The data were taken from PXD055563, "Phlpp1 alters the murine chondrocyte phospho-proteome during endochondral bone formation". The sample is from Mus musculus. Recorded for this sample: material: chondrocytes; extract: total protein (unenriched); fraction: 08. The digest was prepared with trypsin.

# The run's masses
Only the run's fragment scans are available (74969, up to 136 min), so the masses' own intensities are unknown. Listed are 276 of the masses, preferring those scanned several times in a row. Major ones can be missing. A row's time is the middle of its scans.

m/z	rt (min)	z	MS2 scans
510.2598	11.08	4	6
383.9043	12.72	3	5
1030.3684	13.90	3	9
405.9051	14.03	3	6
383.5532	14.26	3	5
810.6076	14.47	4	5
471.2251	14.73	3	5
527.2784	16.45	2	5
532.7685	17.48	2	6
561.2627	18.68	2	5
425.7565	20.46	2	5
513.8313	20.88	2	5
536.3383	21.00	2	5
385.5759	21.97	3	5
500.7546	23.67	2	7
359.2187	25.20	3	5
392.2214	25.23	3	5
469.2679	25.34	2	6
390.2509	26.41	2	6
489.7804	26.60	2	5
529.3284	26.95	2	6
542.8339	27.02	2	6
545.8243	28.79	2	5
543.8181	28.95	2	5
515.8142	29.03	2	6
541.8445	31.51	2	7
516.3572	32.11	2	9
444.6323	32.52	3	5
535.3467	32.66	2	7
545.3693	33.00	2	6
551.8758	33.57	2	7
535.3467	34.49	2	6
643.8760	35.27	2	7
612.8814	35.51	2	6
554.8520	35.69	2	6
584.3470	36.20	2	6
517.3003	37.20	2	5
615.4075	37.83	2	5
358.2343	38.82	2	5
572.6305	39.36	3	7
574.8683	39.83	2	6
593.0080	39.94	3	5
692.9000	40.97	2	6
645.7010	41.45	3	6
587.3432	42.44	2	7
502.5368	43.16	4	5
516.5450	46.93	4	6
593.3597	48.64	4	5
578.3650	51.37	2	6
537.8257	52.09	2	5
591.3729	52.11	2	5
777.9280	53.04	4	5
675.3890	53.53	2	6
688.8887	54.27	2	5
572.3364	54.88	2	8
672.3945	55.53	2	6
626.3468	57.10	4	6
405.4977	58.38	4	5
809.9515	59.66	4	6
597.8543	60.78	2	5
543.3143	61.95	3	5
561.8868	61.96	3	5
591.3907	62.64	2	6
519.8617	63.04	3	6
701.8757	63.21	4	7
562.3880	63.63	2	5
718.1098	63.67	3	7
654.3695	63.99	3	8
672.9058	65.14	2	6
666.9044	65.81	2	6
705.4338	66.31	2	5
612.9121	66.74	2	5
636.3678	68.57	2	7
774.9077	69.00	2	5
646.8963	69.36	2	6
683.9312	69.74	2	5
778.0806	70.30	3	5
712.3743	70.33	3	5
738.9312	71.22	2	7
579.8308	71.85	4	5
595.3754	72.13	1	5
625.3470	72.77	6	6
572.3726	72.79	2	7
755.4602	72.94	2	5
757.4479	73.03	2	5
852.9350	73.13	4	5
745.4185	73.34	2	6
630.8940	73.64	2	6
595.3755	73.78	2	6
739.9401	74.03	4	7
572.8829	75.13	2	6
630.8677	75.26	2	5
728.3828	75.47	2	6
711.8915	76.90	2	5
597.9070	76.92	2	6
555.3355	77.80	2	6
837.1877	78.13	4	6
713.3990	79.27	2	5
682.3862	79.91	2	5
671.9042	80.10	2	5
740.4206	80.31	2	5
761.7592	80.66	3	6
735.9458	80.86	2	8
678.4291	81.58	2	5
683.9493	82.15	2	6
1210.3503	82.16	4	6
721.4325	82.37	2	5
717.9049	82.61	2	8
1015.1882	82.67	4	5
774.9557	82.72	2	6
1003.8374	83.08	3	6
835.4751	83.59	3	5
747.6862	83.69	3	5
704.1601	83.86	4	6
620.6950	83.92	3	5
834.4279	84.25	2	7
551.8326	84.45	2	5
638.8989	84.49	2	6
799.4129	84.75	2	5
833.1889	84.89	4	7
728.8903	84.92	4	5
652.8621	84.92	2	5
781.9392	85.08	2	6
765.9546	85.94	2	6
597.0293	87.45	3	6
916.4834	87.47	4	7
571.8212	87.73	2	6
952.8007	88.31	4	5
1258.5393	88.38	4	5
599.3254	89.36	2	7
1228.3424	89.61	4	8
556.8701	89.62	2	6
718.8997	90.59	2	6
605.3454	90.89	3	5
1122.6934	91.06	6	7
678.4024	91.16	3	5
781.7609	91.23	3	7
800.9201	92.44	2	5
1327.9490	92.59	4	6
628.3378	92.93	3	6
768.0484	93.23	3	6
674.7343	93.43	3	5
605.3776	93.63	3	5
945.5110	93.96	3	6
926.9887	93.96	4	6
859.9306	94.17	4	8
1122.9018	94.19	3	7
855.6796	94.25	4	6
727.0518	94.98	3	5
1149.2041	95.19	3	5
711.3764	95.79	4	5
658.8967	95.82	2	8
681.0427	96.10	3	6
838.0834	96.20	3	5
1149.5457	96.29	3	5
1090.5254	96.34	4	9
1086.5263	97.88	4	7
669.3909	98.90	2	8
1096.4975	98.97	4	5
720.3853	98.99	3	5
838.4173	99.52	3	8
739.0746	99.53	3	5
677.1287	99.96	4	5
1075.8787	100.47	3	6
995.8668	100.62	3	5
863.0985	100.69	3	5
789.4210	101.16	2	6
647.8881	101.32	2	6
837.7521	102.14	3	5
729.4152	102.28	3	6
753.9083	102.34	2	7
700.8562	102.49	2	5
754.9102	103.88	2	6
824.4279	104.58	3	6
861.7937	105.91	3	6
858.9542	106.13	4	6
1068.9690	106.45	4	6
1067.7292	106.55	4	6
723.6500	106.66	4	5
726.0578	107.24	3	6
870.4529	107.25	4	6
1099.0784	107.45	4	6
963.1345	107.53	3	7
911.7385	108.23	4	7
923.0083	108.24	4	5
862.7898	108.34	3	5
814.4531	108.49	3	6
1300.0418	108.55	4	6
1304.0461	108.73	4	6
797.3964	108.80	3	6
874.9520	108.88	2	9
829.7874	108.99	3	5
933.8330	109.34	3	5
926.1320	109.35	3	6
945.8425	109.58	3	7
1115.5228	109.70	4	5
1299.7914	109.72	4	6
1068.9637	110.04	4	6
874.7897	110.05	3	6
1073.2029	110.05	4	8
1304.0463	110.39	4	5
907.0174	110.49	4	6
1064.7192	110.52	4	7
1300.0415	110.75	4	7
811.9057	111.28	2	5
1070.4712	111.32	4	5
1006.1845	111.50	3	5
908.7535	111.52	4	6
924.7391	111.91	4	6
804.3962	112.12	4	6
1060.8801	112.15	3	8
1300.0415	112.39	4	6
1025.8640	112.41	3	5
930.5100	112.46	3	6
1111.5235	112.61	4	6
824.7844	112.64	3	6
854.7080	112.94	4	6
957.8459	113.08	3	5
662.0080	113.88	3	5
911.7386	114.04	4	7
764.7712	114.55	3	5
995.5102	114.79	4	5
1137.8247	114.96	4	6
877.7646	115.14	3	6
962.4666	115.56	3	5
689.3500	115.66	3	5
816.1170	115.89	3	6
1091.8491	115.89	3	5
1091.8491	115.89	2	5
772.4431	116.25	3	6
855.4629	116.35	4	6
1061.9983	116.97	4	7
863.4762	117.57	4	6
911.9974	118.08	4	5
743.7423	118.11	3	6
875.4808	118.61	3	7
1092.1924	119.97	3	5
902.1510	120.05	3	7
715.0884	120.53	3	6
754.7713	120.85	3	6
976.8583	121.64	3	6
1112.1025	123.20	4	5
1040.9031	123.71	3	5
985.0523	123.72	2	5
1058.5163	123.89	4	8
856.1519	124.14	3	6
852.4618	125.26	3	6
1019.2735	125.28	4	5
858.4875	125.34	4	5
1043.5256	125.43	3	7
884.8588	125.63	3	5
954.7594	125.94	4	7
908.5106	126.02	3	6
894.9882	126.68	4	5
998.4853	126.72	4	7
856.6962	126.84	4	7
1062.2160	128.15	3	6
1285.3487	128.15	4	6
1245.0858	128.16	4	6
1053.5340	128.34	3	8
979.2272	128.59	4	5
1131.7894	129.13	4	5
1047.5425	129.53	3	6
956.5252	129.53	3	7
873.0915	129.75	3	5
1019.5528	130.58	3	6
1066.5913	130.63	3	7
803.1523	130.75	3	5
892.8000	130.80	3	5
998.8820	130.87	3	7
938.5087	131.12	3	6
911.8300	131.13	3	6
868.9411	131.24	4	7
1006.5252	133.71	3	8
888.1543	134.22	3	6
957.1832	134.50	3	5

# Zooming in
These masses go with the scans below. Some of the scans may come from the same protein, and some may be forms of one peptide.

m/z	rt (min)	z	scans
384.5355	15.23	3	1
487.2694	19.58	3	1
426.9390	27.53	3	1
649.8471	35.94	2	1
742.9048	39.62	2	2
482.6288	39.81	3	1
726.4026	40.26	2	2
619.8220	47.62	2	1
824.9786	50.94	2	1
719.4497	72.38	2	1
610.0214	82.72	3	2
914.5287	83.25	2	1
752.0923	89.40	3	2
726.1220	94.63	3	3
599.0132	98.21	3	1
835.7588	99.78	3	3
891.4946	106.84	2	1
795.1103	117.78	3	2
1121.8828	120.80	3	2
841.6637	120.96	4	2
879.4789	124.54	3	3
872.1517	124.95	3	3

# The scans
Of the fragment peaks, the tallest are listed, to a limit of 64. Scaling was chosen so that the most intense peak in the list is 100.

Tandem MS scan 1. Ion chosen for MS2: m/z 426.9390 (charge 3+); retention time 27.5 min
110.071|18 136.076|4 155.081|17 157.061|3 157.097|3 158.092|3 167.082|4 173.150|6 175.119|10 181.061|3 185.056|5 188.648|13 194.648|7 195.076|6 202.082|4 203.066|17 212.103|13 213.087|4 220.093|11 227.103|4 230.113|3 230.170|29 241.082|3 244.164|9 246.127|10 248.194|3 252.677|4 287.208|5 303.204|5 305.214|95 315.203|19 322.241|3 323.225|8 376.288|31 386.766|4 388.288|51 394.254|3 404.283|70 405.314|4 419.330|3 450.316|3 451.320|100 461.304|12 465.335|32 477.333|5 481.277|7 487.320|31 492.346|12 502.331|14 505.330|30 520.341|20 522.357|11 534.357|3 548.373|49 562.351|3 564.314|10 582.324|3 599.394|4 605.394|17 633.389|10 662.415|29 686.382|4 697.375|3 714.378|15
Assigned peaks:
212.103 → PGG internal
303.204 → y3++
305.214 → cleaved tag
405.314 → a1+
451.320 → y1+
492.346 → a2+
502.331 → b2-H2O+
520.341 → b2+
548.373 → y2+
605.394 → y3+
662.415 → y4+
Proposed sequence: K(+304.21)SPGGPK(+304.21) (tentative, 55%); alternatively (+304.21)-KSPGGPK(+304.21) (doubtful, 15%); alternatively anything else (doubtful, 30%)
Same sequence; the site is what is uncertain.
Protein: Apoptosis inhibitor 5 (Api5, O35841), if the peptide is right

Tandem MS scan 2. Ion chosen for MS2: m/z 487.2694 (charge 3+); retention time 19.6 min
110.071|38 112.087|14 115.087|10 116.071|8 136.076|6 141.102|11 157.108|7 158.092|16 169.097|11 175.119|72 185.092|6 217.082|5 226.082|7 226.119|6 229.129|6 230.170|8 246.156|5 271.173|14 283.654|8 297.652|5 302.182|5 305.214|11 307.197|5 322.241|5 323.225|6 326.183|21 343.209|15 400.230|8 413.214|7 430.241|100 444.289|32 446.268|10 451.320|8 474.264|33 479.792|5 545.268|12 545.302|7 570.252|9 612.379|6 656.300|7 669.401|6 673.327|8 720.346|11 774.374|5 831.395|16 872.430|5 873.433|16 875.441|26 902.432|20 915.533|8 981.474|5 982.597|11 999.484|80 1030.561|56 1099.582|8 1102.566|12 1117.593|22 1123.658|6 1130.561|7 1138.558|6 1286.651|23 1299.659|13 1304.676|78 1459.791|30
Assigned peaks:
112.087 → immonium R-NH3
141.102 → PA-CO internal
157.108 → y1-H2O+
158.092 → y1-NH3+
169.097 → PA internal
175.119 → y1+
185.092 → SP internal
226.119 → PAG internal
229.129 → y2-NH3+
246.156 → y2+
271.173 → b2-NH3++
305.214 → cleaved tag
326.183 → y3-NH3+
343.209 → y3+
413.214 → y4-NH3+
430.241 → y4+
545.268 → y5+
570.252 → PAGTQD internal
612.379 → b3-NH3+
656.300 → y6-NH3+
669.401 → b4-NH3+
673.327 → y6+
774.374 → y7+
831.395 → y8+
902.432 → y9+
915.533 → b6+
981.474 → y10-H2O+
999.484 → y10+
1030.561 → b7+
1099.582 → b8-H2O+
1117.593 → b8+
1459.791 → precursor+
Proposed sequence: (+304.21)-RPAGTQDSPAR (confident, 99%)
Protein: Collagen alpha-2(XI) chain (Col11a2, Q64739)

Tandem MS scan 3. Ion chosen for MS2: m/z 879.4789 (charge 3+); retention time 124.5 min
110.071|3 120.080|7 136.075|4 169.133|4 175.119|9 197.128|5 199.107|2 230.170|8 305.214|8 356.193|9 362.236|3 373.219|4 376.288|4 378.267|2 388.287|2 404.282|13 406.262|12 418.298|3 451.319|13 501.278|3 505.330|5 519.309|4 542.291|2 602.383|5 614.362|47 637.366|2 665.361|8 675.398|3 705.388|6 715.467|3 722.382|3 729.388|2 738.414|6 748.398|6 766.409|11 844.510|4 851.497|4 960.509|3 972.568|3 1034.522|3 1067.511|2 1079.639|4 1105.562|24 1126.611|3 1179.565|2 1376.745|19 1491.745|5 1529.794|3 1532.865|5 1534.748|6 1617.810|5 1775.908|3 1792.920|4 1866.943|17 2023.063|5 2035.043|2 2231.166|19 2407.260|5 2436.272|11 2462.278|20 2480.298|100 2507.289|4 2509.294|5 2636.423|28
Assigned peaks: none
Proposed sequence: unassigned

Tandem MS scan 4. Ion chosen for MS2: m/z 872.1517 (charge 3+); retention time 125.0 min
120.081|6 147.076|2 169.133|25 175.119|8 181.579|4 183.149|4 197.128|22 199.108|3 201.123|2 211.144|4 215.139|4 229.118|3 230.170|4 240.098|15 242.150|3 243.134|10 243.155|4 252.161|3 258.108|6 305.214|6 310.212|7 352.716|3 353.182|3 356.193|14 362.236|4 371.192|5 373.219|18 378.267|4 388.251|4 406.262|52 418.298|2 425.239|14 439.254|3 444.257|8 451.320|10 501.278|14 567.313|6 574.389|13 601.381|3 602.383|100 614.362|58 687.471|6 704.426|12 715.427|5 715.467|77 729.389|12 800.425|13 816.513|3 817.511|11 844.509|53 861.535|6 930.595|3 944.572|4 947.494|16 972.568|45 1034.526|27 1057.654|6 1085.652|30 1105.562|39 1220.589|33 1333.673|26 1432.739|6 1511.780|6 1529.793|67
Assigned peaks:
120.081 → immonium F
169.133 → PV-CO internal
175.119 → y1+
183.149 → LP-CO internal
197.128 → PV internal
199.108 → PT internal
201.123 → LD-CO internal
211.144 → LP internal
215.139 → LE-CO internal
229.118 → LD internal
240.098 → EQ-H2O internal
242.150 → QL internal
243.134 → LE internal
258.108 → EQ internal
305.214 → cleaved tag
310.212 → PVL internal
353.182 → LEQ-H2O internal
356.193 → y3-NH3+
371.192 → LEQ internal
373.219 → y3+
378.267 → a1+
406.262 → b1+
425.239 → PVLD internal
439.254 → PVLE internal
444.257 → y4+
501.278 → y5+
567.313 → PVLEQ internal
574.389 → a3+
602.383 → b3+
614.362 → y6+
687.471 → a4+
715.467 → b4+
729.389 → y7+
800.425 → y8+
816.513 → a5+
844.509 → b5+
944.572 → a6+
947.494 → y9+
972.568 → b6+
1034.526 → y10+
1057.654 → a7+
1085.652 → b7+
1105.562 → y11+
1220.589 → y12+
1333.673 → y13+
1432.739 → y14+
1511.780 → y15-H2O+
1529.793 → y15+
Proposed sequence: (+304.21)-TPVLEQLPVLDASFADLGAPTR (confident, 99%)
Protein: Collagen alpha-2(XI) chain (Col11a2, Q64739)

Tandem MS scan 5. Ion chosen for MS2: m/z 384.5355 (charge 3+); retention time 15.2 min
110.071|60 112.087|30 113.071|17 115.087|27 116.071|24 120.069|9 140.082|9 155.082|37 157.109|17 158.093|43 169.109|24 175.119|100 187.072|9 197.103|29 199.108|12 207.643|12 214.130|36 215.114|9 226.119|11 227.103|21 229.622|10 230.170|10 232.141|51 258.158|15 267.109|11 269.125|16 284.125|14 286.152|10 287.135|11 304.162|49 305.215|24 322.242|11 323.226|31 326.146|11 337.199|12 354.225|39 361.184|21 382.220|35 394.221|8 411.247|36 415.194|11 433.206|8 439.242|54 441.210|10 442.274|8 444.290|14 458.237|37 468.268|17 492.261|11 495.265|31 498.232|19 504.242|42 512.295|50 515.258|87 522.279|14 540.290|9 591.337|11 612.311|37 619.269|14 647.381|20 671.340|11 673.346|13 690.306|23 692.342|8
Assigned peaks:
112.087 → immonium R-NH3
157.109 → y1-H2O+
158.093 → y1-NH3+
175.119 → y1+
197.103 → b2-NH3+
214.130 → b2+
215.114 → y2-NH3+
226.119 → GPA internal
229.622 → y4++
232.141 → y2+
284.125 → GPE internal
354.225 → a4+
361.184 → y3+
382.220 → b4+
411.247 → a5+
439.242 → b5+
441.210 → y4-NH3+
458.237 → y4+
498.232 → y5-NH3+
512.295 → a6+
515.258 → y5+
522.279 → b6-H2O+
540.290 → b6+
612.311 → y6+
Proposed sequence: RGPAGTPGPEGR (confident, 99%)
Protein: Collagen alpha-2(XI) chain (Col11a2, Q64739)

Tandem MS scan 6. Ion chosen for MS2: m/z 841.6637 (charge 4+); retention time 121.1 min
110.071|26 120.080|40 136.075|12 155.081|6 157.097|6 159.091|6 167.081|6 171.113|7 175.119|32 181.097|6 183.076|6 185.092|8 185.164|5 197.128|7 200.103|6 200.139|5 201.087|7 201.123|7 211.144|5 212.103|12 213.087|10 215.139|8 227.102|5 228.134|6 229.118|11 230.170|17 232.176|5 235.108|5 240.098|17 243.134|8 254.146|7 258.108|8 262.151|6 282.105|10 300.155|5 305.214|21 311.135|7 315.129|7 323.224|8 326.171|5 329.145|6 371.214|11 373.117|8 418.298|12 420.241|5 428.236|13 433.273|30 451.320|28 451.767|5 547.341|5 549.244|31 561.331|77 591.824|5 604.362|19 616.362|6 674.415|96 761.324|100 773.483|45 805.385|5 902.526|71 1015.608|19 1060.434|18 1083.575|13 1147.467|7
Assigned peaks:
120.080 → immonium F
157.097 → SP-CO internal
167.081 → SP-H2O internal
171.113 → VA internal
175.119 → y1+
183.076 → AE-H2O internal
185.092 → SP internal
200.103 → QA internal
201.087 → AE internal
201.123 → VE-CO internal
213.087 → DP internal
215.139 → EL-CO internal
229.118 → VE internal
235.108 → FS internal
240.098 → EQ-H2O internal
243.134 → EL internal
258.108 → EQ internal
300.155 → VAE internal
305.214 → cleaved tag
311.135 → AEQ-H2O internal
315.129 → QAD internal
329.145 → AEQ internal
373.117 → PDC(+57.02) internal
433.273 → b1+
549.244 → y4+
561.331 → b2+
674.415 → b3+
761.324 → y6+
773.483 → b4+
902.526 → b5+
1015.608 → b6+
1060.434 → y9+
1147.467 → y10+
Proposed sequence: (+304.21)-QQLVELVAEQADLEQAFSPSDPDC(+57.02)VDR (fairly confident, 90%)
Protein: Apoptosis inhibitor 5 (Api5, O35841)

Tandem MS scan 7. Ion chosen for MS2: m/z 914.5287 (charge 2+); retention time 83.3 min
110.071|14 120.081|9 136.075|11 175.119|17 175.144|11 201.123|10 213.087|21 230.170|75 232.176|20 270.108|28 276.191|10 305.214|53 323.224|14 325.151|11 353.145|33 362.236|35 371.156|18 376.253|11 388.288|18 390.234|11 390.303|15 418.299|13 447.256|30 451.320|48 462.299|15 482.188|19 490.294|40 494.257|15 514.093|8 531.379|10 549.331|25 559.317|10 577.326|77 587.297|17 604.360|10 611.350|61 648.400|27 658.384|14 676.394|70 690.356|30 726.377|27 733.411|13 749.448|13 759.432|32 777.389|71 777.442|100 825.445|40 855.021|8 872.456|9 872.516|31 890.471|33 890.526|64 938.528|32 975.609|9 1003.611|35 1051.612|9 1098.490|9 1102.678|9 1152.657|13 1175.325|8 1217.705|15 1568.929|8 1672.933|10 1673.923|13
Assigned peaks:
201.123 → VT internal
305.214 → cleaved tag
362.236 → b1+
451.320 → y1+
462.299 → a2+
490.294 → b2+
549.331 → a3+
559.317 → b3-H2O+
577.326 → b3+
611.350 → y2+
648.400 → a4+
658.384 → b4-H2O+
676.394 → b4+
726.377 → y3+
749.448 → a5+
759.432 → b5-H2O+
777.442 → b5+
825.445 → y4+
872.516 → b6-H2O+
890.526 → b6+
938.528 → y5+
975.609 → a7+
1003.611 → b7+
1051.612 → y6+
1102.678 → b8+
1152.657 → y7+
1217.705 → b9+
Proposed sequence: (+304.21)-GQSVTLIVDC(+57.02)K(+304.21) (confident, 99%)
Protein: Collagen alpha-2(XI) chain (Col11a2, Q64739)

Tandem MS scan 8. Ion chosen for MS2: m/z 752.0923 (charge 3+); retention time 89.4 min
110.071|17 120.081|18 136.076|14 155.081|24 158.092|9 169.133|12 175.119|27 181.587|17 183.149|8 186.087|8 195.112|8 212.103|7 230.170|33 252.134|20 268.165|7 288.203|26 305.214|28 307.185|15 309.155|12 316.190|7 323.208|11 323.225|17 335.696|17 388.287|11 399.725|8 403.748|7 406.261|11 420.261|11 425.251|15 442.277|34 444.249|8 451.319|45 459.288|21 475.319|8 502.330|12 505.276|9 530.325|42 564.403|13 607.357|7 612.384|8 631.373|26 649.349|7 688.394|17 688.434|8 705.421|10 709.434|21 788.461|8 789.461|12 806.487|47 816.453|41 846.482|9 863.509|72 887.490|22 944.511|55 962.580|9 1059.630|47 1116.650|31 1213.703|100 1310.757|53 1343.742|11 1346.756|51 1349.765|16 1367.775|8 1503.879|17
Assigned peaks:
155.081 → GP internal
158.092 → y1-NH3+
175.119 → y1+
186.087 → GQ internal
195.112 → PP internal
252.134 → GPP internal
268.165 → PGL internal
288.203 → y2+
305.214 → cleaved tag
309.155 → GPPG internal
403.748 → y8++
425.251 → y4-NH3+
442.277 → y4+
459.288 → b2+
502.330 → a3+
505.276 → PPGPVG internal
530.325 → b3+
607.357 → y13++
612.384 → y6+
631.373 → b4+
688.394 → b5+
709.434 → y7+
788.461 → a6+
789.461 → y8-NH3+
806.487 → y8+
816.453 → b6+
846.482 → y9-NH3+
863.509 → y9+
887.490 → b7+
944.511 → b8+
962.580 → y10+
1059.630 → y11+
1116.650 → y12+
1213.703 → y13+
1310.757 → y14+
1367.775 → y15+
Proposed sequence: (+304.21)-PGATGQAGPPGPVGPPGLPGLR (confident, 99%)
Protein: Collagen alpha-2(XI) chain (Col11a2, Q64739)

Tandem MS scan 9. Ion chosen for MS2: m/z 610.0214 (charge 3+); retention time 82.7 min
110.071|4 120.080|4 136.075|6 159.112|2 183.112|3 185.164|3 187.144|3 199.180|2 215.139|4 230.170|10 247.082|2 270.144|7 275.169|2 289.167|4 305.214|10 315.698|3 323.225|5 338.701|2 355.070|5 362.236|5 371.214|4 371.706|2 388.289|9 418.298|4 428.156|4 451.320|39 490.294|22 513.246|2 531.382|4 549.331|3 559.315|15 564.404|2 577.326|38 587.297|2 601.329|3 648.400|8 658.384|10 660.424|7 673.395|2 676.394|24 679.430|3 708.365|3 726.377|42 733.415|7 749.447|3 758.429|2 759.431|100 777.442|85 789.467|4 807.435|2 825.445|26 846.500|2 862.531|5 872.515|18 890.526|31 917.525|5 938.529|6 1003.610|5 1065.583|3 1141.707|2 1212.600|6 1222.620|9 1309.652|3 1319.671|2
The same neutral mass as scan 7, at another charge. Shared peaks include scan 7's b4+, b5+, b6+, b7+, y1+, y3+, y4+ and y5+.
Assigned peaks:
187.144 → TL-CO internal
215.139 → TL internal
305.214 → cleaved tag
362.236 → b1+
451.320 → y1+
490.294 → b2+
549.331 → a3+
559.315 → b3-H2O+
577.326 → b3+
648.400 → a4+
658.384 → b4-H2O+
676.394 → b4+
708.365 → y3-H2O+
726.377 → y3+
749.447 → a5+
759.431 → b5-H2O+
777.442 → b5+
807.435 → y4-H2O+
825.445 → y4+
862.531 → a6+
872.515 → b6-H2O+
890.526 → b6+
938.529 → y5+
1003.610 → b7+
Proposed sequence: (+304.21)-GQSVTLIVDC(+57.02)K(+304.21) (confident, 99%)
Protein: Collagen alpha-2(XI) chain (Col11a2, Q64739)

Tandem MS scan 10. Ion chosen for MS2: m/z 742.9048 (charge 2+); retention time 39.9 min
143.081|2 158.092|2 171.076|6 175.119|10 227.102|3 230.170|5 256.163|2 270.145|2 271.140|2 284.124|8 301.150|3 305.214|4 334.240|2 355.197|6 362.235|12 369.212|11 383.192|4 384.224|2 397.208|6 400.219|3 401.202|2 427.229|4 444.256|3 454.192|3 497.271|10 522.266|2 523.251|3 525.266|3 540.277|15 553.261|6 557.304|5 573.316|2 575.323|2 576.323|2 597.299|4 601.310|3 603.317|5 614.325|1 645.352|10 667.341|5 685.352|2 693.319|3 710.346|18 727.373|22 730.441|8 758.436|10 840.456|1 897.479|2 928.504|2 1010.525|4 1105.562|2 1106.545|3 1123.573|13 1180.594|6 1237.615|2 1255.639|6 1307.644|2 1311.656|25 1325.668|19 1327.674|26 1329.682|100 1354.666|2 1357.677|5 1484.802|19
Assigned peaks:
158.092 → y1-NH3+
175.119 → y1+
270.145 → P(+15.99)GV internal
284.124 → P(+15.99)P(+15.99)G internal
305.214 → cleaved tag
334.240 → a1+
362.235 → b1+
383.192 → P(+15.99)P(+15.99)GV internal
397.208 → P(+15.99)P(+15.99)GI internal
427.229 → y4-NH3+
444.256 → y4+
454.192 → P(+15.99)GP(+15.99)P(+15.99)G internal
540.277 → y5-NH3+
553.261 → P(+15.99)GP(+15.99)P(+15.99)GV internal
557.304 → y5+
597.299 → y6-NH3+
614.325 → y6+
645.352 → b4+
710.346 → y7-NH3+
727.373 → y7+
730.441 → a5+
758.436 → b5+
840.456 → y8+
897.479 → y9+
928.504 → b7+
1010.525 → y10+
1106.545 → y11-NH3+
1123.573 → y11+
1484.802 → precursor+
Proposed sequence: (+304.21)-GP(+15.99)P(+15.99)GIP(+15.99)GP(+15.99)P(+15.99)GVR (leaning, 75%); alternatively anything else (doubtful, 25%)
Protein: Collagen alpha-2(XI) chain (Col11a2, Q64739), if the peptide is right

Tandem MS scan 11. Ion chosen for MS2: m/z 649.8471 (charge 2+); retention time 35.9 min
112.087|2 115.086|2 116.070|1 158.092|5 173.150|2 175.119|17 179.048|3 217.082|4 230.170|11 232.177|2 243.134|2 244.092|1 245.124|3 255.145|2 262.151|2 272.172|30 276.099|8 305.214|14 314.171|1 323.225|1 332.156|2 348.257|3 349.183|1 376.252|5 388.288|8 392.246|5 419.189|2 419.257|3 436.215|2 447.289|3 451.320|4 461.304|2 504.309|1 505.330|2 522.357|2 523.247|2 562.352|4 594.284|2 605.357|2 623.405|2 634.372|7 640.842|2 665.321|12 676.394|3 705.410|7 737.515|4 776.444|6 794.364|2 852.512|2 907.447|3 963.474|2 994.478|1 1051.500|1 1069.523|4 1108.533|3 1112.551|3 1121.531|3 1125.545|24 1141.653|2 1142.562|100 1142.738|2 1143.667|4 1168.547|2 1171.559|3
Assigned peaks:
112.087 → immonium R-NH3
158.092 → y1-NH3+
175.119 → y1+
245.124 → y2-NH3+
262.151 → y2+
305.214 → cleaved tag
314.171 → LEA internal
332.156 → y3-NH3+
349.183 → y3+
392.246 → b1+
419.189 → y4-NH3+
436.215 → y4+
505.330 → b2+
523.247 → y5+
594.284 → y6+
634.372 → b3+
640.842 → precursor-H2O++
665.321 → y7+
705.410 → b4+
776.444 → b5+
794.364 → y8+
907.447 → y9+
Proposed sequence: (+304.21)-SLEAASSSSR (confident, 99%)
Protein: Large ribosomal subunit protein mL46 (Mrpl46, Q9EQI8)

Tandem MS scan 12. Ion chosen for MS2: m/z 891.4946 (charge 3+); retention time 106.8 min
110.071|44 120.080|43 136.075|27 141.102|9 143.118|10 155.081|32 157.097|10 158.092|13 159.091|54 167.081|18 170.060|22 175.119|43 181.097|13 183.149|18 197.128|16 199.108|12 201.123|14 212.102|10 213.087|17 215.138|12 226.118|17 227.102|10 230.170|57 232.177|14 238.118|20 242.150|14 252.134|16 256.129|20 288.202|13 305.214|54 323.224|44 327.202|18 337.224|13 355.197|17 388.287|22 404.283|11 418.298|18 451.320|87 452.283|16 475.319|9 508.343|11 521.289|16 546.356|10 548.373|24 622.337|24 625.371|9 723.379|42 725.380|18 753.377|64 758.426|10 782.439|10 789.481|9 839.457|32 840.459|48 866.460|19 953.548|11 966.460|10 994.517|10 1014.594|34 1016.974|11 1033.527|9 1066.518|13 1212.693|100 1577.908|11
Assigned peaks:
158.092 → y1-NH3+
175.119 → y1+
238.118 → TPG-H2O internal
252.134 → PGP internal
256.129 → TPG internal
288.202 → y2+
305.214 → cleaved tag
521.289 → b2+
622.337 → b3+
725.380 → a4+
753.377 → b4+
789.481 → y7+
866.460 → b5+
994.517 → b6+
1014.594 → y9+
1212.693 → y11+
Proposed sequence: (+304.21)-TDTMIQTPGPLPTPQLTSTVLR as its M+1 isotope (fairly confident, 90%)
Protein: Cohesin subunit SA-1 (Stag1, Q9D3E6)

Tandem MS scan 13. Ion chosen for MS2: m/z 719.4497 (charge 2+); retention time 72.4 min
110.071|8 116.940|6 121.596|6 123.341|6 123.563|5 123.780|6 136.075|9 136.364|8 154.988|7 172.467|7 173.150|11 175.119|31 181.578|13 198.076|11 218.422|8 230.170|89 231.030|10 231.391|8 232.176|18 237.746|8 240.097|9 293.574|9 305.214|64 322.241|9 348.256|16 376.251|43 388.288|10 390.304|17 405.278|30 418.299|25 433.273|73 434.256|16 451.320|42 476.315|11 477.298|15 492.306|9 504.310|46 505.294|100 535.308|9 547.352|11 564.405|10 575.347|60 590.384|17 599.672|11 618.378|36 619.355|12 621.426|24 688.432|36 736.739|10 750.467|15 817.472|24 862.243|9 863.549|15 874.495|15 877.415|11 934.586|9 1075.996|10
Assigned peaks:
305.214 → cleaved tag
405.278 → a1+
433.273 → b1+
451.320 → y1+
476.315 → a2+
504.310 → b2+
547.352 → a3+
564.405 → y2+
575.347 → b3+
621.426 → y3+
688.432 → b4+
750.467 → y4+
817.472 → b5+
863.549 → y5+
874.495 → b6+
934.586 → y6+
Proposed sequence: (+304.21)-QAALEGLK(+304.21) (confident, 99%)
Protein: Interferon-related developmental regulator 1 (Ifrd1, P19182)

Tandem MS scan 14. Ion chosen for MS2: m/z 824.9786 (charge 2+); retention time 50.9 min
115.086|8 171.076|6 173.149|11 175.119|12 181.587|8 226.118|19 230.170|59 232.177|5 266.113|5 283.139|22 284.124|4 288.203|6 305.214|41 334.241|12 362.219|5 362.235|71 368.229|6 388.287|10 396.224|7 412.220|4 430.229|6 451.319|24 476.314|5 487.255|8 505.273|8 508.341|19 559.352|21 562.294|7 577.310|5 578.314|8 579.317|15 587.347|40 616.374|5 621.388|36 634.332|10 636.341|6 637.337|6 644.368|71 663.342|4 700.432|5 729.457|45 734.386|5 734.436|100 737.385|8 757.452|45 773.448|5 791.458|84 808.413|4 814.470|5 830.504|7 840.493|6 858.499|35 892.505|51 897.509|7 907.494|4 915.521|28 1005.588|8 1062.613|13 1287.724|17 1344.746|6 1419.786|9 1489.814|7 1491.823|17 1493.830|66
Assigned peaks:
171.076 → GP(+15.99) internal
226.118 → PQ internal
283.139 → PQG internal
284.124 → GP(+15.99)P(+15.99) internal
305.214 → cleaved tag
334.241 → a1+
362.235 → b1+
396.224 → PQGL internal
451.319 → y1+
508.341 → y2+
559.352 → a3+
587.347 → b3+
616.374 → a4+
621.388 → y3+
644.368 → b4+
729.457 → a5+
734.436 → y4+
757.452 → b5+
791.458 → y5+
830.504 → a6+
840.493 → b6-H2O+
858.499 → b6+
892.505 → y6+
897.509 → b7-H2O+
915.521 → b7+
1005.588 → y7+
1062.613 → y8+
1287.724 → y10+
Proposed sequence: (+304.21)-GPQGLTGP(+15.99)P(+15.99)GK(+304.21) (fairly confident, 90%)
Protein: Collagen alpha-2(XI) chain (Col11a2, Q64739)

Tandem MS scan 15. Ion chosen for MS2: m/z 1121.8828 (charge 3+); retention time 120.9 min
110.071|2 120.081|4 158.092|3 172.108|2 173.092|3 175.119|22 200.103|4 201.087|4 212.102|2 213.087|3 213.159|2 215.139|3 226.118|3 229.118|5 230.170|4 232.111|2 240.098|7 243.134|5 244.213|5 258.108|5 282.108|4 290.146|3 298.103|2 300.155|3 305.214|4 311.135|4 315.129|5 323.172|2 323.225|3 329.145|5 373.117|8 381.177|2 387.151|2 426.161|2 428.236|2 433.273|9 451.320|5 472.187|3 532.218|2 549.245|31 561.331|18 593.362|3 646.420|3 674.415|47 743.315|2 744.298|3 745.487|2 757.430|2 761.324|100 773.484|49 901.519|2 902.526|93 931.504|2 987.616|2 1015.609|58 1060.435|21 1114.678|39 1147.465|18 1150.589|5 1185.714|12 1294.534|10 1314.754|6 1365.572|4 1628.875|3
Same neutral mass as scan 6, in a different charge state and at about the same time. Shared peaks include scan 6's b4+, b5+, b6+, y1+, y4+, y6+, y9+ and y10+.
Assigned peaks:
120.081 → immonium F
158.092 → y1-NH3+
172.108 → QA-CO internal
173.092 → AE-CO internal
175.119 → y1+
200.103 → QA internal
201.087 → AE internal
213.087 → DP internal
213.159 → LV internal
215.139 → EL-CO internal
229.118 → VE internal
240.098 → EQ-H2O internal
243.134 → EL internal
258.108 → EQ internal
290.146 → y2+
300.155 → VAE internal
305.214 → cleaved tag
311.135 → AEQ-H2O internal
315.129 → QAD internal
329.145 → AEQ internal
373.117 → PDC(+57.02) internal
387.151 → SPSD internal
433.273 → b1+
472.187 → PDC(+57.02)V internal
532.218 → y4-NH3+
549.245 → y4+
561.331 → b2+
646.420 → a3+
674.415 → b3+
743.315 → y6-H2O+
744.298 → y6-NH3+
745.487 → a4+
761.324 → y6+
773.484 → b4+
902.526 → b5+
987.616 → a6+
1015.609 → b6+
1060.435 → y9+
1114.678 → b7+
1147.465 → y10+
1185.714 → b8+
1294.534 → y11+
1314.754 → b9+
1365.572 → y12+
1628.875 → b12+
Proposed sequence: (+304.21)-QQLVELVAEQADLEQAFSPSDPDC(+57.02)VDR (confident, 99%)
Protein: Apoptosis inhibitor 5 (Api5, O35841)

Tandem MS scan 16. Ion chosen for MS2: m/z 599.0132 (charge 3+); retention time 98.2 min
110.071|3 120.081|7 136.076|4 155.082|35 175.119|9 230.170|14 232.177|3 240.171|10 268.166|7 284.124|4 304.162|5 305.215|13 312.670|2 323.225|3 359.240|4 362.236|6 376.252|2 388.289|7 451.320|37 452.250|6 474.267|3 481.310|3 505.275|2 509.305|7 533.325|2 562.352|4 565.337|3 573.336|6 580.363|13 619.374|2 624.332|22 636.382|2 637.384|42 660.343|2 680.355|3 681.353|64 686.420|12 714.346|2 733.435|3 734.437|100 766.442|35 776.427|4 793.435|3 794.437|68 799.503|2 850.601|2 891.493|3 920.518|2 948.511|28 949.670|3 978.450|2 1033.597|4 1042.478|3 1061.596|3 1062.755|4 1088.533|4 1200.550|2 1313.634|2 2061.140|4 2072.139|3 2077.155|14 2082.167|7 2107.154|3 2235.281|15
Assigned peaks:
120.081 → immonium F
155.082 → PG internal
268.166 → GLP internal
284.124 → PGE internal
305.215 → cleaved tag
362.236 → b1+
451.320 → y1+
481.310 → a2+
509.305 → b2+
562.352 → y2-H2O+
580.363 → y2+
619.374 → y3-H2O+
624.332 → b3+
637.384 → y3+
681.353 → b4+
734.437 → y4+
766.442 → a5+
776.427 → b5-H2O+
794.437 → b5+
891.493 → b6+
920.518 → a7+
948.511 → b7+
1033.597 → a8+
1061.596 → b8+
Proposed sequence: (+304.21)-GFDGLPGLPGEK(+304.21) (confident, 99%)
Protein: Collagen alpha-2(XI) chain (Col11a2, Q64739)

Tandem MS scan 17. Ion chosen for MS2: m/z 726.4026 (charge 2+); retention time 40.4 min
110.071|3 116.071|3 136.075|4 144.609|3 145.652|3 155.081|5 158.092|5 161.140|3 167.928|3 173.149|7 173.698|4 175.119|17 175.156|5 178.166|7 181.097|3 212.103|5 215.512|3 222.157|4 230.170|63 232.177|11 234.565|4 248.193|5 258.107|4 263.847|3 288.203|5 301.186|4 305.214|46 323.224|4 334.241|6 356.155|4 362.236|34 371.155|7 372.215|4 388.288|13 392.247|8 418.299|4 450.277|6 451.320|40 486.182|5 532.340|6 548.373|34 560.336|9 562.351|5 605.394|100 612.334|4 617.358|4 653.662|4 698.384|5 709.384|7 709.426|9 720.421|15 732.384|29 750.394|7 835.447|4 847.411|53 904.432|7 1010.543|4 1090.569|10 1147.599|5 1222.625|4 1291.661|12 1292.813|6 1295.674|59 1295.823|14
Assigned peaks:
155.081 → GP internal
305.214 → cleaved tag
334.241 → a1+
362.236 → b1+
371.155 → PTGD internal
451.320 → y1+
486.182 → PTGDD internal
532.340 → a3+
548.373 → y2+
560.336 → b3+
605.394 → y3+
617.358 → b4+
720.421 → y4+
732.384 → b5+
835.447 → y5+
847.411 → b6+
904.432 → b7+
1090.569 → y8+
Proposed sequence: (+304.21)-GPTGDDGPK(+304.21) (confident, 99%)
Protein: Collagen alpha-2(XI) chain (Col11a2, Q64739) (or a close relative)

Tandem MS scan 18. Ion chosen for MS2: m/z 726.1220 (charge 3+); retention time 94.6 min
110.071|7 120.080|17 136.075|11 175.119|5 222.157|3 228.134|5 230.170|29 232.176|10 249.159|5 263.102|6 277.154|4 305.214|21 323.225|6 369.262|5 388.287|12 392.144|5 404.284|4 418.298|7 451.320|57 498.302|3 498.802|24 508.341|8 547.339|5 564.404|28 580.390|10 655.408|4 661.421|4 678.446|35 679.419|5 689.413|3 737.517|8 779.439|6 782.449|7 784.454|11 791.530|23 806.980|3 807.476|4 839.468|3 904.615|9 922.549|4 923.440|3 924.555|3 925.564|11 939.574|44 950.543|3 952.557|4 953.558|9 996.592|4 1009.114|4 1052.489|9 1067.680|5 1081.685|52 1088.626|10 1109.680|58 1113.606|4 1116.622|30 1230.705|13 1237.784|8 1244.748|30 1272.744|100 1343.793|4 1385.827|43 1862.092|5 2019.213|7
Assigned peaks:
136.075 → immonium Y
228.134 → IN internal
249.159 → IY-CO internal
277.154 → IY internal
305.214 → cleaved tag
369.262 → b1++
451.320 → y1+
498.802 → b4++
564.404 → y2+
661.421 → y3-NH3+
678.446 → y3+
737.517 → b1+
791.530 → y4+
806.980 → b9++
807.476 → b9++ 13C
904.615 → y5+
922.549 → b3-NH3+
939.574 → b3+
996.592 → b4+
1067.680 → y6+
1081.685 → a5+
1109.680 → b5+
1237.784 → y8+
1244.748 → a6+
1272.744 → b6+
1385.827 → b7+
Proposed sequence: (+304.21)-K(+304.21)SDGIYIINLK(+304.21) (confident, 99%)
Protein: Small ribosomal subunit protein uS2 (Rpsa, P14206)

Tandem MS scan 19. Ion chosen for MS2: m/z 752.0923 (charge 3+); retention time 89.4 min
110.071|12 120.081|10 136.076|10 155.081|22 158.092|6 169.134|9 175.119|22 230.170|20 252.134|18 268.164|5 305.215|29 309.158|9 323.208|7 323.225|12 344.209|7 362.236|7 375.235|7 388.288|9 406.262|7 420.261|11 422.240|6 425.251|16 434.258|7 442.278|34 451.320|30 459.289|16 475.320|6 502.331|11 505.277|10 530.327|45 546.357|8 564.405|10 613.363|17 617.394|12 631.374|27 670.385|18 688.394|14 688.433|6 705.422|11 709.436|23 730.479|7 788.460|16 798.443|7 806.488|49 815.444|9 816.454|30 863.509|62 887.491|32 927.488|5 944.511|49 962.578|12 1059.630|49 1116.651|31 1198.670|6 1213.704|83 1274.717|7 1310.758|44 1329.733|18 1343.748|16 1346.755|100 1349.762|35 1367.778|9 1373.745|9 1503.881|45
The same precursor as scan 8 and at about the same time. The peaks in common include that scan's y8+, y9+, y10+, y11+, y12+, y13+, y14+ and y15+.
Assigned peaks:
155.081 → GP internal
158.092 → y1-NH3+
175.119 → y1+
252.134 → GPP internal
268.164 → PGL internal
305.215 → cleaved tag
309.158 → GPPG internal
422.240 → PGLPG internal
425.251 → y4-NH3+
442.278 → y4+
459.289 → b2+
502.331 → a3+
505.277 → PPGPVG internal
530.327 → b3+
613.363 → b4-H2O+
631.374 → b4+
670.385 → b5-H2O+
688.394 → b5+
709.436 → y7+
788.460 → a6+
798.443 → b6-H2O+
806.488 → y8+
816.454 → b6+
863.509 → y9+
887.491 → b7+
927.488 → b8-NH3+
944.511 → b8+
962.578 → y10+
1059.630 → y11+
1116.651 → y12+
1213.704 → y13+
1310.758 → y14+
1367.778 → y15+
1373.745 → b13-H2O+
Proposed sequence: (+304.21)-PGATGQAGPPGPVGPPGLPGLR (fairly confident, 95%)
Protein: Collagen alpha-2(XI) chain (Col11a2, Q64739)

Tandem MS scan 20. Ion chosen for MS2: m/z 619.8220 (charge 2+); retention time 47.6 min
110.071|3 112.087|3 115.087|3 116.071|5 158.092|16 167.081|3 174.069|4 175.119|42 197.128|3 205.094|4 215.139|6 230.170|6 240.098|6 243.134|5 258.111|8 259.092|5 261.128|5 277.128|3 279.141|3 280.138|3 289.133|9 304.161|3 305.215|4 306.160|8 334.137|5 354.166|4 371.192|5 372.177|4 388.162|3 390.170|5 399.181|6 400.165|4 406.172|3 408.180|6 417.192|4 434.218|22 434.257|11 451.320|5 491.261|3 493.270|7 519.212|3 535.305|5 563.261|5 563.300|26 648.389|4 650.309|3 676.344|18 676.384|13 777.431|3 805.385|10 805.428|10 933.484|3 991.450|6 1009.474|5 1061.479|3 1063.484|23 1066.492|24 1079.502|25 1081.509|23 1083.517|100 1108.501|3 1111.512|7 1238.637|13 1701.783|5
Assigned peaks:
112.087 → immonium R-NH3
158.092 → y1-NH3+
175.119 → y1+
289.133 → y2-NH3+
305.215 → cleaved tag
306.160 → y2+
354.166 → EIE-H2O internal
371.192 → IEQ internal
372.177 → EIE internal
417.192 → y3-NH3+
434.218 → y3+
434.257 → b1+
535.305 → a2+
563.261 → y4+
563.300 → b2+
648.389 → a3+
676.344 → y5+
676.384 → b3+
777.431 → a4+
805.385 → y6+
805.428 → b4+
933.484 → b5+
1238.637 → precursor+
Proposed sequence: (+304.21)-EEIEQMR (fairly confident, 95%)
Protein: Collagen alpha-2(XI) chain (Col11a2, Q64739) (or a close relative)

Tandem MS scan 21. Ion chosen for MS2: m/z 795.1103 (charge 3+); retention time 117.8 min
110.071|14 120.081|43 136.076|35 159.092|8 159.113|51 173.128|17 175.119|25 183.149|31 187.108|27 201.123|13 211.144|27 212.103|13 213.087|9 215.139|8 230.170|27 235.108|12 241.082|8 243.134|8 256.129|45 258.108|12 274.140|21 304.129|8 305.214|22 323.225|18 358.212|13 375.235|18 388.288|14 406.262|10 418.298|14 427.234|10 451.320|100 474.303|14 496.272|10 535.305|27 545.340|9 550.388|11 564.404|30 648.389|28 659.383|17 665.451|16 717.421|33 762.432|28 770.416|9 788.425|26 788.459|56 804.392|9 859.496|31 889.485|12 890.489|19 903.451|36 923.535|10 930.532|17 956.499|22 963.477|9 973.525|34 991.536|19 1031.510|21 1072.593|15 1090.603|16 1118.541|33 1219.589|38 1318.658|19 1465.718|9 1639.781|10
Assigned peaks:
305.214 → cleaved tag
406.262 → b1+
451.320 → y1+
535.305 → b2+
564.404 → y2+
648.389 → b3+
665.451 → y3+
762.432 → b4+
890.489 → b5+
923.535 → y5+
973.525 → b6-H2O+
991.536 → b6+
1072.593 → b7-H2O+
1090.603 → b7+
Proposed sequence: (+304.21)-TELNQTVQELEETLK(+304.21) (confident, 99%)
Protein: Homer protein homolog 1 (Homer1, Q9Z2Y3)

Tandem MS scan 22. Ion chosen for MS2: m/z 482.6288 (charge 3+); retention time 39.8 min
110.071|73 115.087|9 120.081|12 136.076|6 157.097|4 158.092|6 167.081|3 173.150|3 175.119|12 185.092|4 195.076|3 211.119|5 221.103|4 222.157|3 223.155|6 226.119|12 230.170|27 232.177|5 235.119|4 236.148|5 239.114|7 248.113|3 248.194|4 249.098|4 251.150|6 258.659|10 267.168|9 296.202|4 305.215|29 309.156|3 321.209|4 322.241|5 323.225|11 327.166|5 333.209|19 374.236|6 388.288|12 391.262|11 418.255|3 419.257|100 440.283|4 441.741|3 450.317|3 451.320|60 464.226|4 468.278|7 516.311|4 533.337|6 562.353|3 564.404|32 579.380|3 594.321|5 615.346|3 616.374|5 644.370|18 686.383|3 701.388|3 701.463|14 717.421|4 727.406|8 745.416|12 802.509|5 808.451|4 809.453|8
Assigned peaks:
110.071 → immonium H
211.119 → TH-CO internal
221.103 → TH-H2O internal
223.155 → HL-CO internal
226.119 → PQ internal
239.114 → TH internal
251.150 → HL internal
305.215 → cleaved tag
309.156 → PQT-H2O internal
327.166 → PQT internal
391.262 → a1+
419.257 → b1+
441.741 → b5++
451.320 → y1+
464.226 → PQTH internal
516.311 → b2+
564.404 → y2+
616.374 → a3+
644.370 → b3+
701.463 → y3+
717.421 → a4+
727.406 → b4-H2O+
745.416 → b4+
802.509 → y4+
Proposed sequence: (+304.21)-NPQTHLK(+304.21) (confident, 99%)
Protein: Catalase (Cat, P24270)

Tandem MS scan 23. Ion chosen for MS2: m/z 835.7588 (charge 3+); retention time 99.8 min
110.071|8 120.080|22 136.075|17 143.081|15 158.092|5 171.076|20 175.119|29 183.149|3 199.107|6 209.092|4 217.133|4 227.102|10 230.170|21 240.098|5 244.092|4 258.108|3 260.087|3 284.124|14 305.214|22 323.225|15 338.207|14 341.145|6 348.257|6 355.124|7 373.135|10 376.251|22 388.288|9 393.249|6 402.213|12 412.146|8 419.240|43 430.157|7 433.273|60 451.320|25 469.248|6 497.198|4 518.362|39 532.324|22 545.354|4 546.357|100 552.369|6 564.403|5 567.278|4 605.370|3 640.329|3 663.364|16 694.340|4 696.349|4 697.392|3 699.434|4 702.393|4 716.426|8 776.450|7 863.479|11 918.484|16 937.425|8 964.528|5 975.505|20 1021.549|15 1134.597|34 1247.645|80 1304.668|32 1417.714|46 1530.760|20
Assigned peaks:
120.080 → immonium F
143.081 → P(+15.99)G-CO internal
158.092 → y1-NH3+
171.076 → P(+15.99)G internal
175.119 → y1+
199.107 → P(+15.99)P(+15.99)-CO internal
227.102 → P(+15.99)P(+15.99) internal
240.098 → P(+15.99)GS-H2O internal
258.108 → P(+15.99)GS internal
260.087 → GSD internal
284.124 → GP(+15.99)P(+15.99) internal
305.214 → cleaved tag
341.145 → GP(+15.99)P(+15.99)G internal
348.257 → a1+
373.135 → P(+15.99)GSD internal
376.251 → b1+
402.213 → y3-NH3+
419.240 → y3+
430.157 → P(+15.99)GSDG internal
433.273 → b2+
518.362 → a3+
532.324 → y4+
546.357 → b3+
663.364 → y5+
716.426 → b5+
776.450 → y6+
863.479 → y7+
918.484 → b7+
964.528 → y8+
975.505 → b8+
1021.549 → y9+
1134.597 → y10+
1247.645 → y11+
1304.668 → y12+
1417.714 → y13+
1530.760 → y14+
Proposed sequence: (+304.21)-AGLP(+15.99)GSDGP(+15.99)P(+15.99)GP(+15.99)P(+15.99)GTSLMLPFR (leaning, 75%); alternatively anything else (doubtful, 25%)
Protein: Collagen alpha-2(XI) chain (Col11a2, Q64739), if the peptide is right

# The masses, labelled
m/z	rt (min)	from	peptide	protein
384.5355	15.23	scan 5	RGPAGTPGPEGR	Col11a2
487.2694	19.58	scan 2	(+304.21)-RPAGTQDSPAR	Col11a2
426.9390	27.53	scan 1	K(+304.21)SPGGPK(+304.21) (uncertain)	Api5, if the peptide is right
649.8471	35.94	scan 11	(+304.21)-SLEAASSSSR	Mrpl46
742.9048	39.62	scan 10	(+304.21)-GP(+15.99)P(+15.99)GIP(+15.99)GP(+15.99)P(+15.99)GVR (uncertain)	Col11a2, if the peptide is right
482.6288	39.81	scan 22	(+304.21)-NPQTHLK(+304.21)	Cat
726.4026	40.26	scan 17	(+304.21)-GPTGDDGPK(+304.21)	Col11a2 (or a close relative)
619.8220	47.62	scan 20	(+304.21)-EEIEQMR	Col11a2 (or a close relative)
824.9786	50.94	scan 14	(+304.21)-GPQGLTGP(+15.99)P(+15.99)GK(+304.21)	Col11a2
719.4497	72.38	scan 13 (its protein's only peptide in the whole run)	(+304.21)-QAALEGLK(+304.21)	Ifrd1 (rests on one peptide)
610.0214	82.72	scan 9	(+304.21)-GQSVTLIVDC(+57.02)K(+304.21)	Col11a2
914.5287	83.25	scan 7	(+304.21)-GQSVTLIVDC(+57.02)K(+304.21)	Col11a2
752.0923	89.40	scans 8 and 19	(+304.21)-PGATGQAGPPGPVGPPGLPGLR	Col11a2
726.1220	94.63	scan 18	(+304.21)-K(+304.21)SDGIYIINLK(+304.21)	Rpsa
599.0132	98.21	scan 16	(+304.21)-GFDGLPGLPGEK(+304.21)	Col11a2
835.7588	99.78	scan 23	(+304.21)-AGLP(+15.99)GSDGP(+15.99)P(+15.99)GP(+15.99)P(+15.99)GTSLMLPFR (uncertain)	Col11a2, if the peptide is right
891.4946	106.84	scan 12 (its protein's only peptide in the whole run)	(+304.21)-TDTMIQTPGPLPTPQLTSTVLR as its M+1 isotope	Stag1 (rests on one peptide)
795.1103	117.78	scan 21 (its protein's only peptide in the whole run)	(+304.21)-TELNQTVQELEETLK(+304.21)	Homer1 (rests on one peptide)
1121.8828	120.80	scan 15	(+304.21)-QQLVELVAEQADLEQAFSPSDPDC(+57.02)VDR	Api5
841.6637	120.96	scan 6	(+304.21)-QQLVELVAEQADLEQAFSPSDPDC(+57.02)VDR	Api5
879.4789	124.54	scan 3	unlabelled	-
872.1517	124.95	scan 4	(+304.21)-TPVLEQLPVLDASFADLGAPTR	Col11a2

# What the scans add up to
- Scans 2, 4, 5, 7, 8, 9, 14, 16, 17, 19 and 20: 9 peptides of Collagen alpha-2(XI) chain (Col11a2, Q64739). These scans cover residues 158-168, 523-533, 559-570, 1255-1263, 1320-1331, 1380-1401, 1552-1569 and 1702-1723 of its 1736 residues. 2 of the peptides could also come from a close relative. Scans 10 and 23 may belong here too.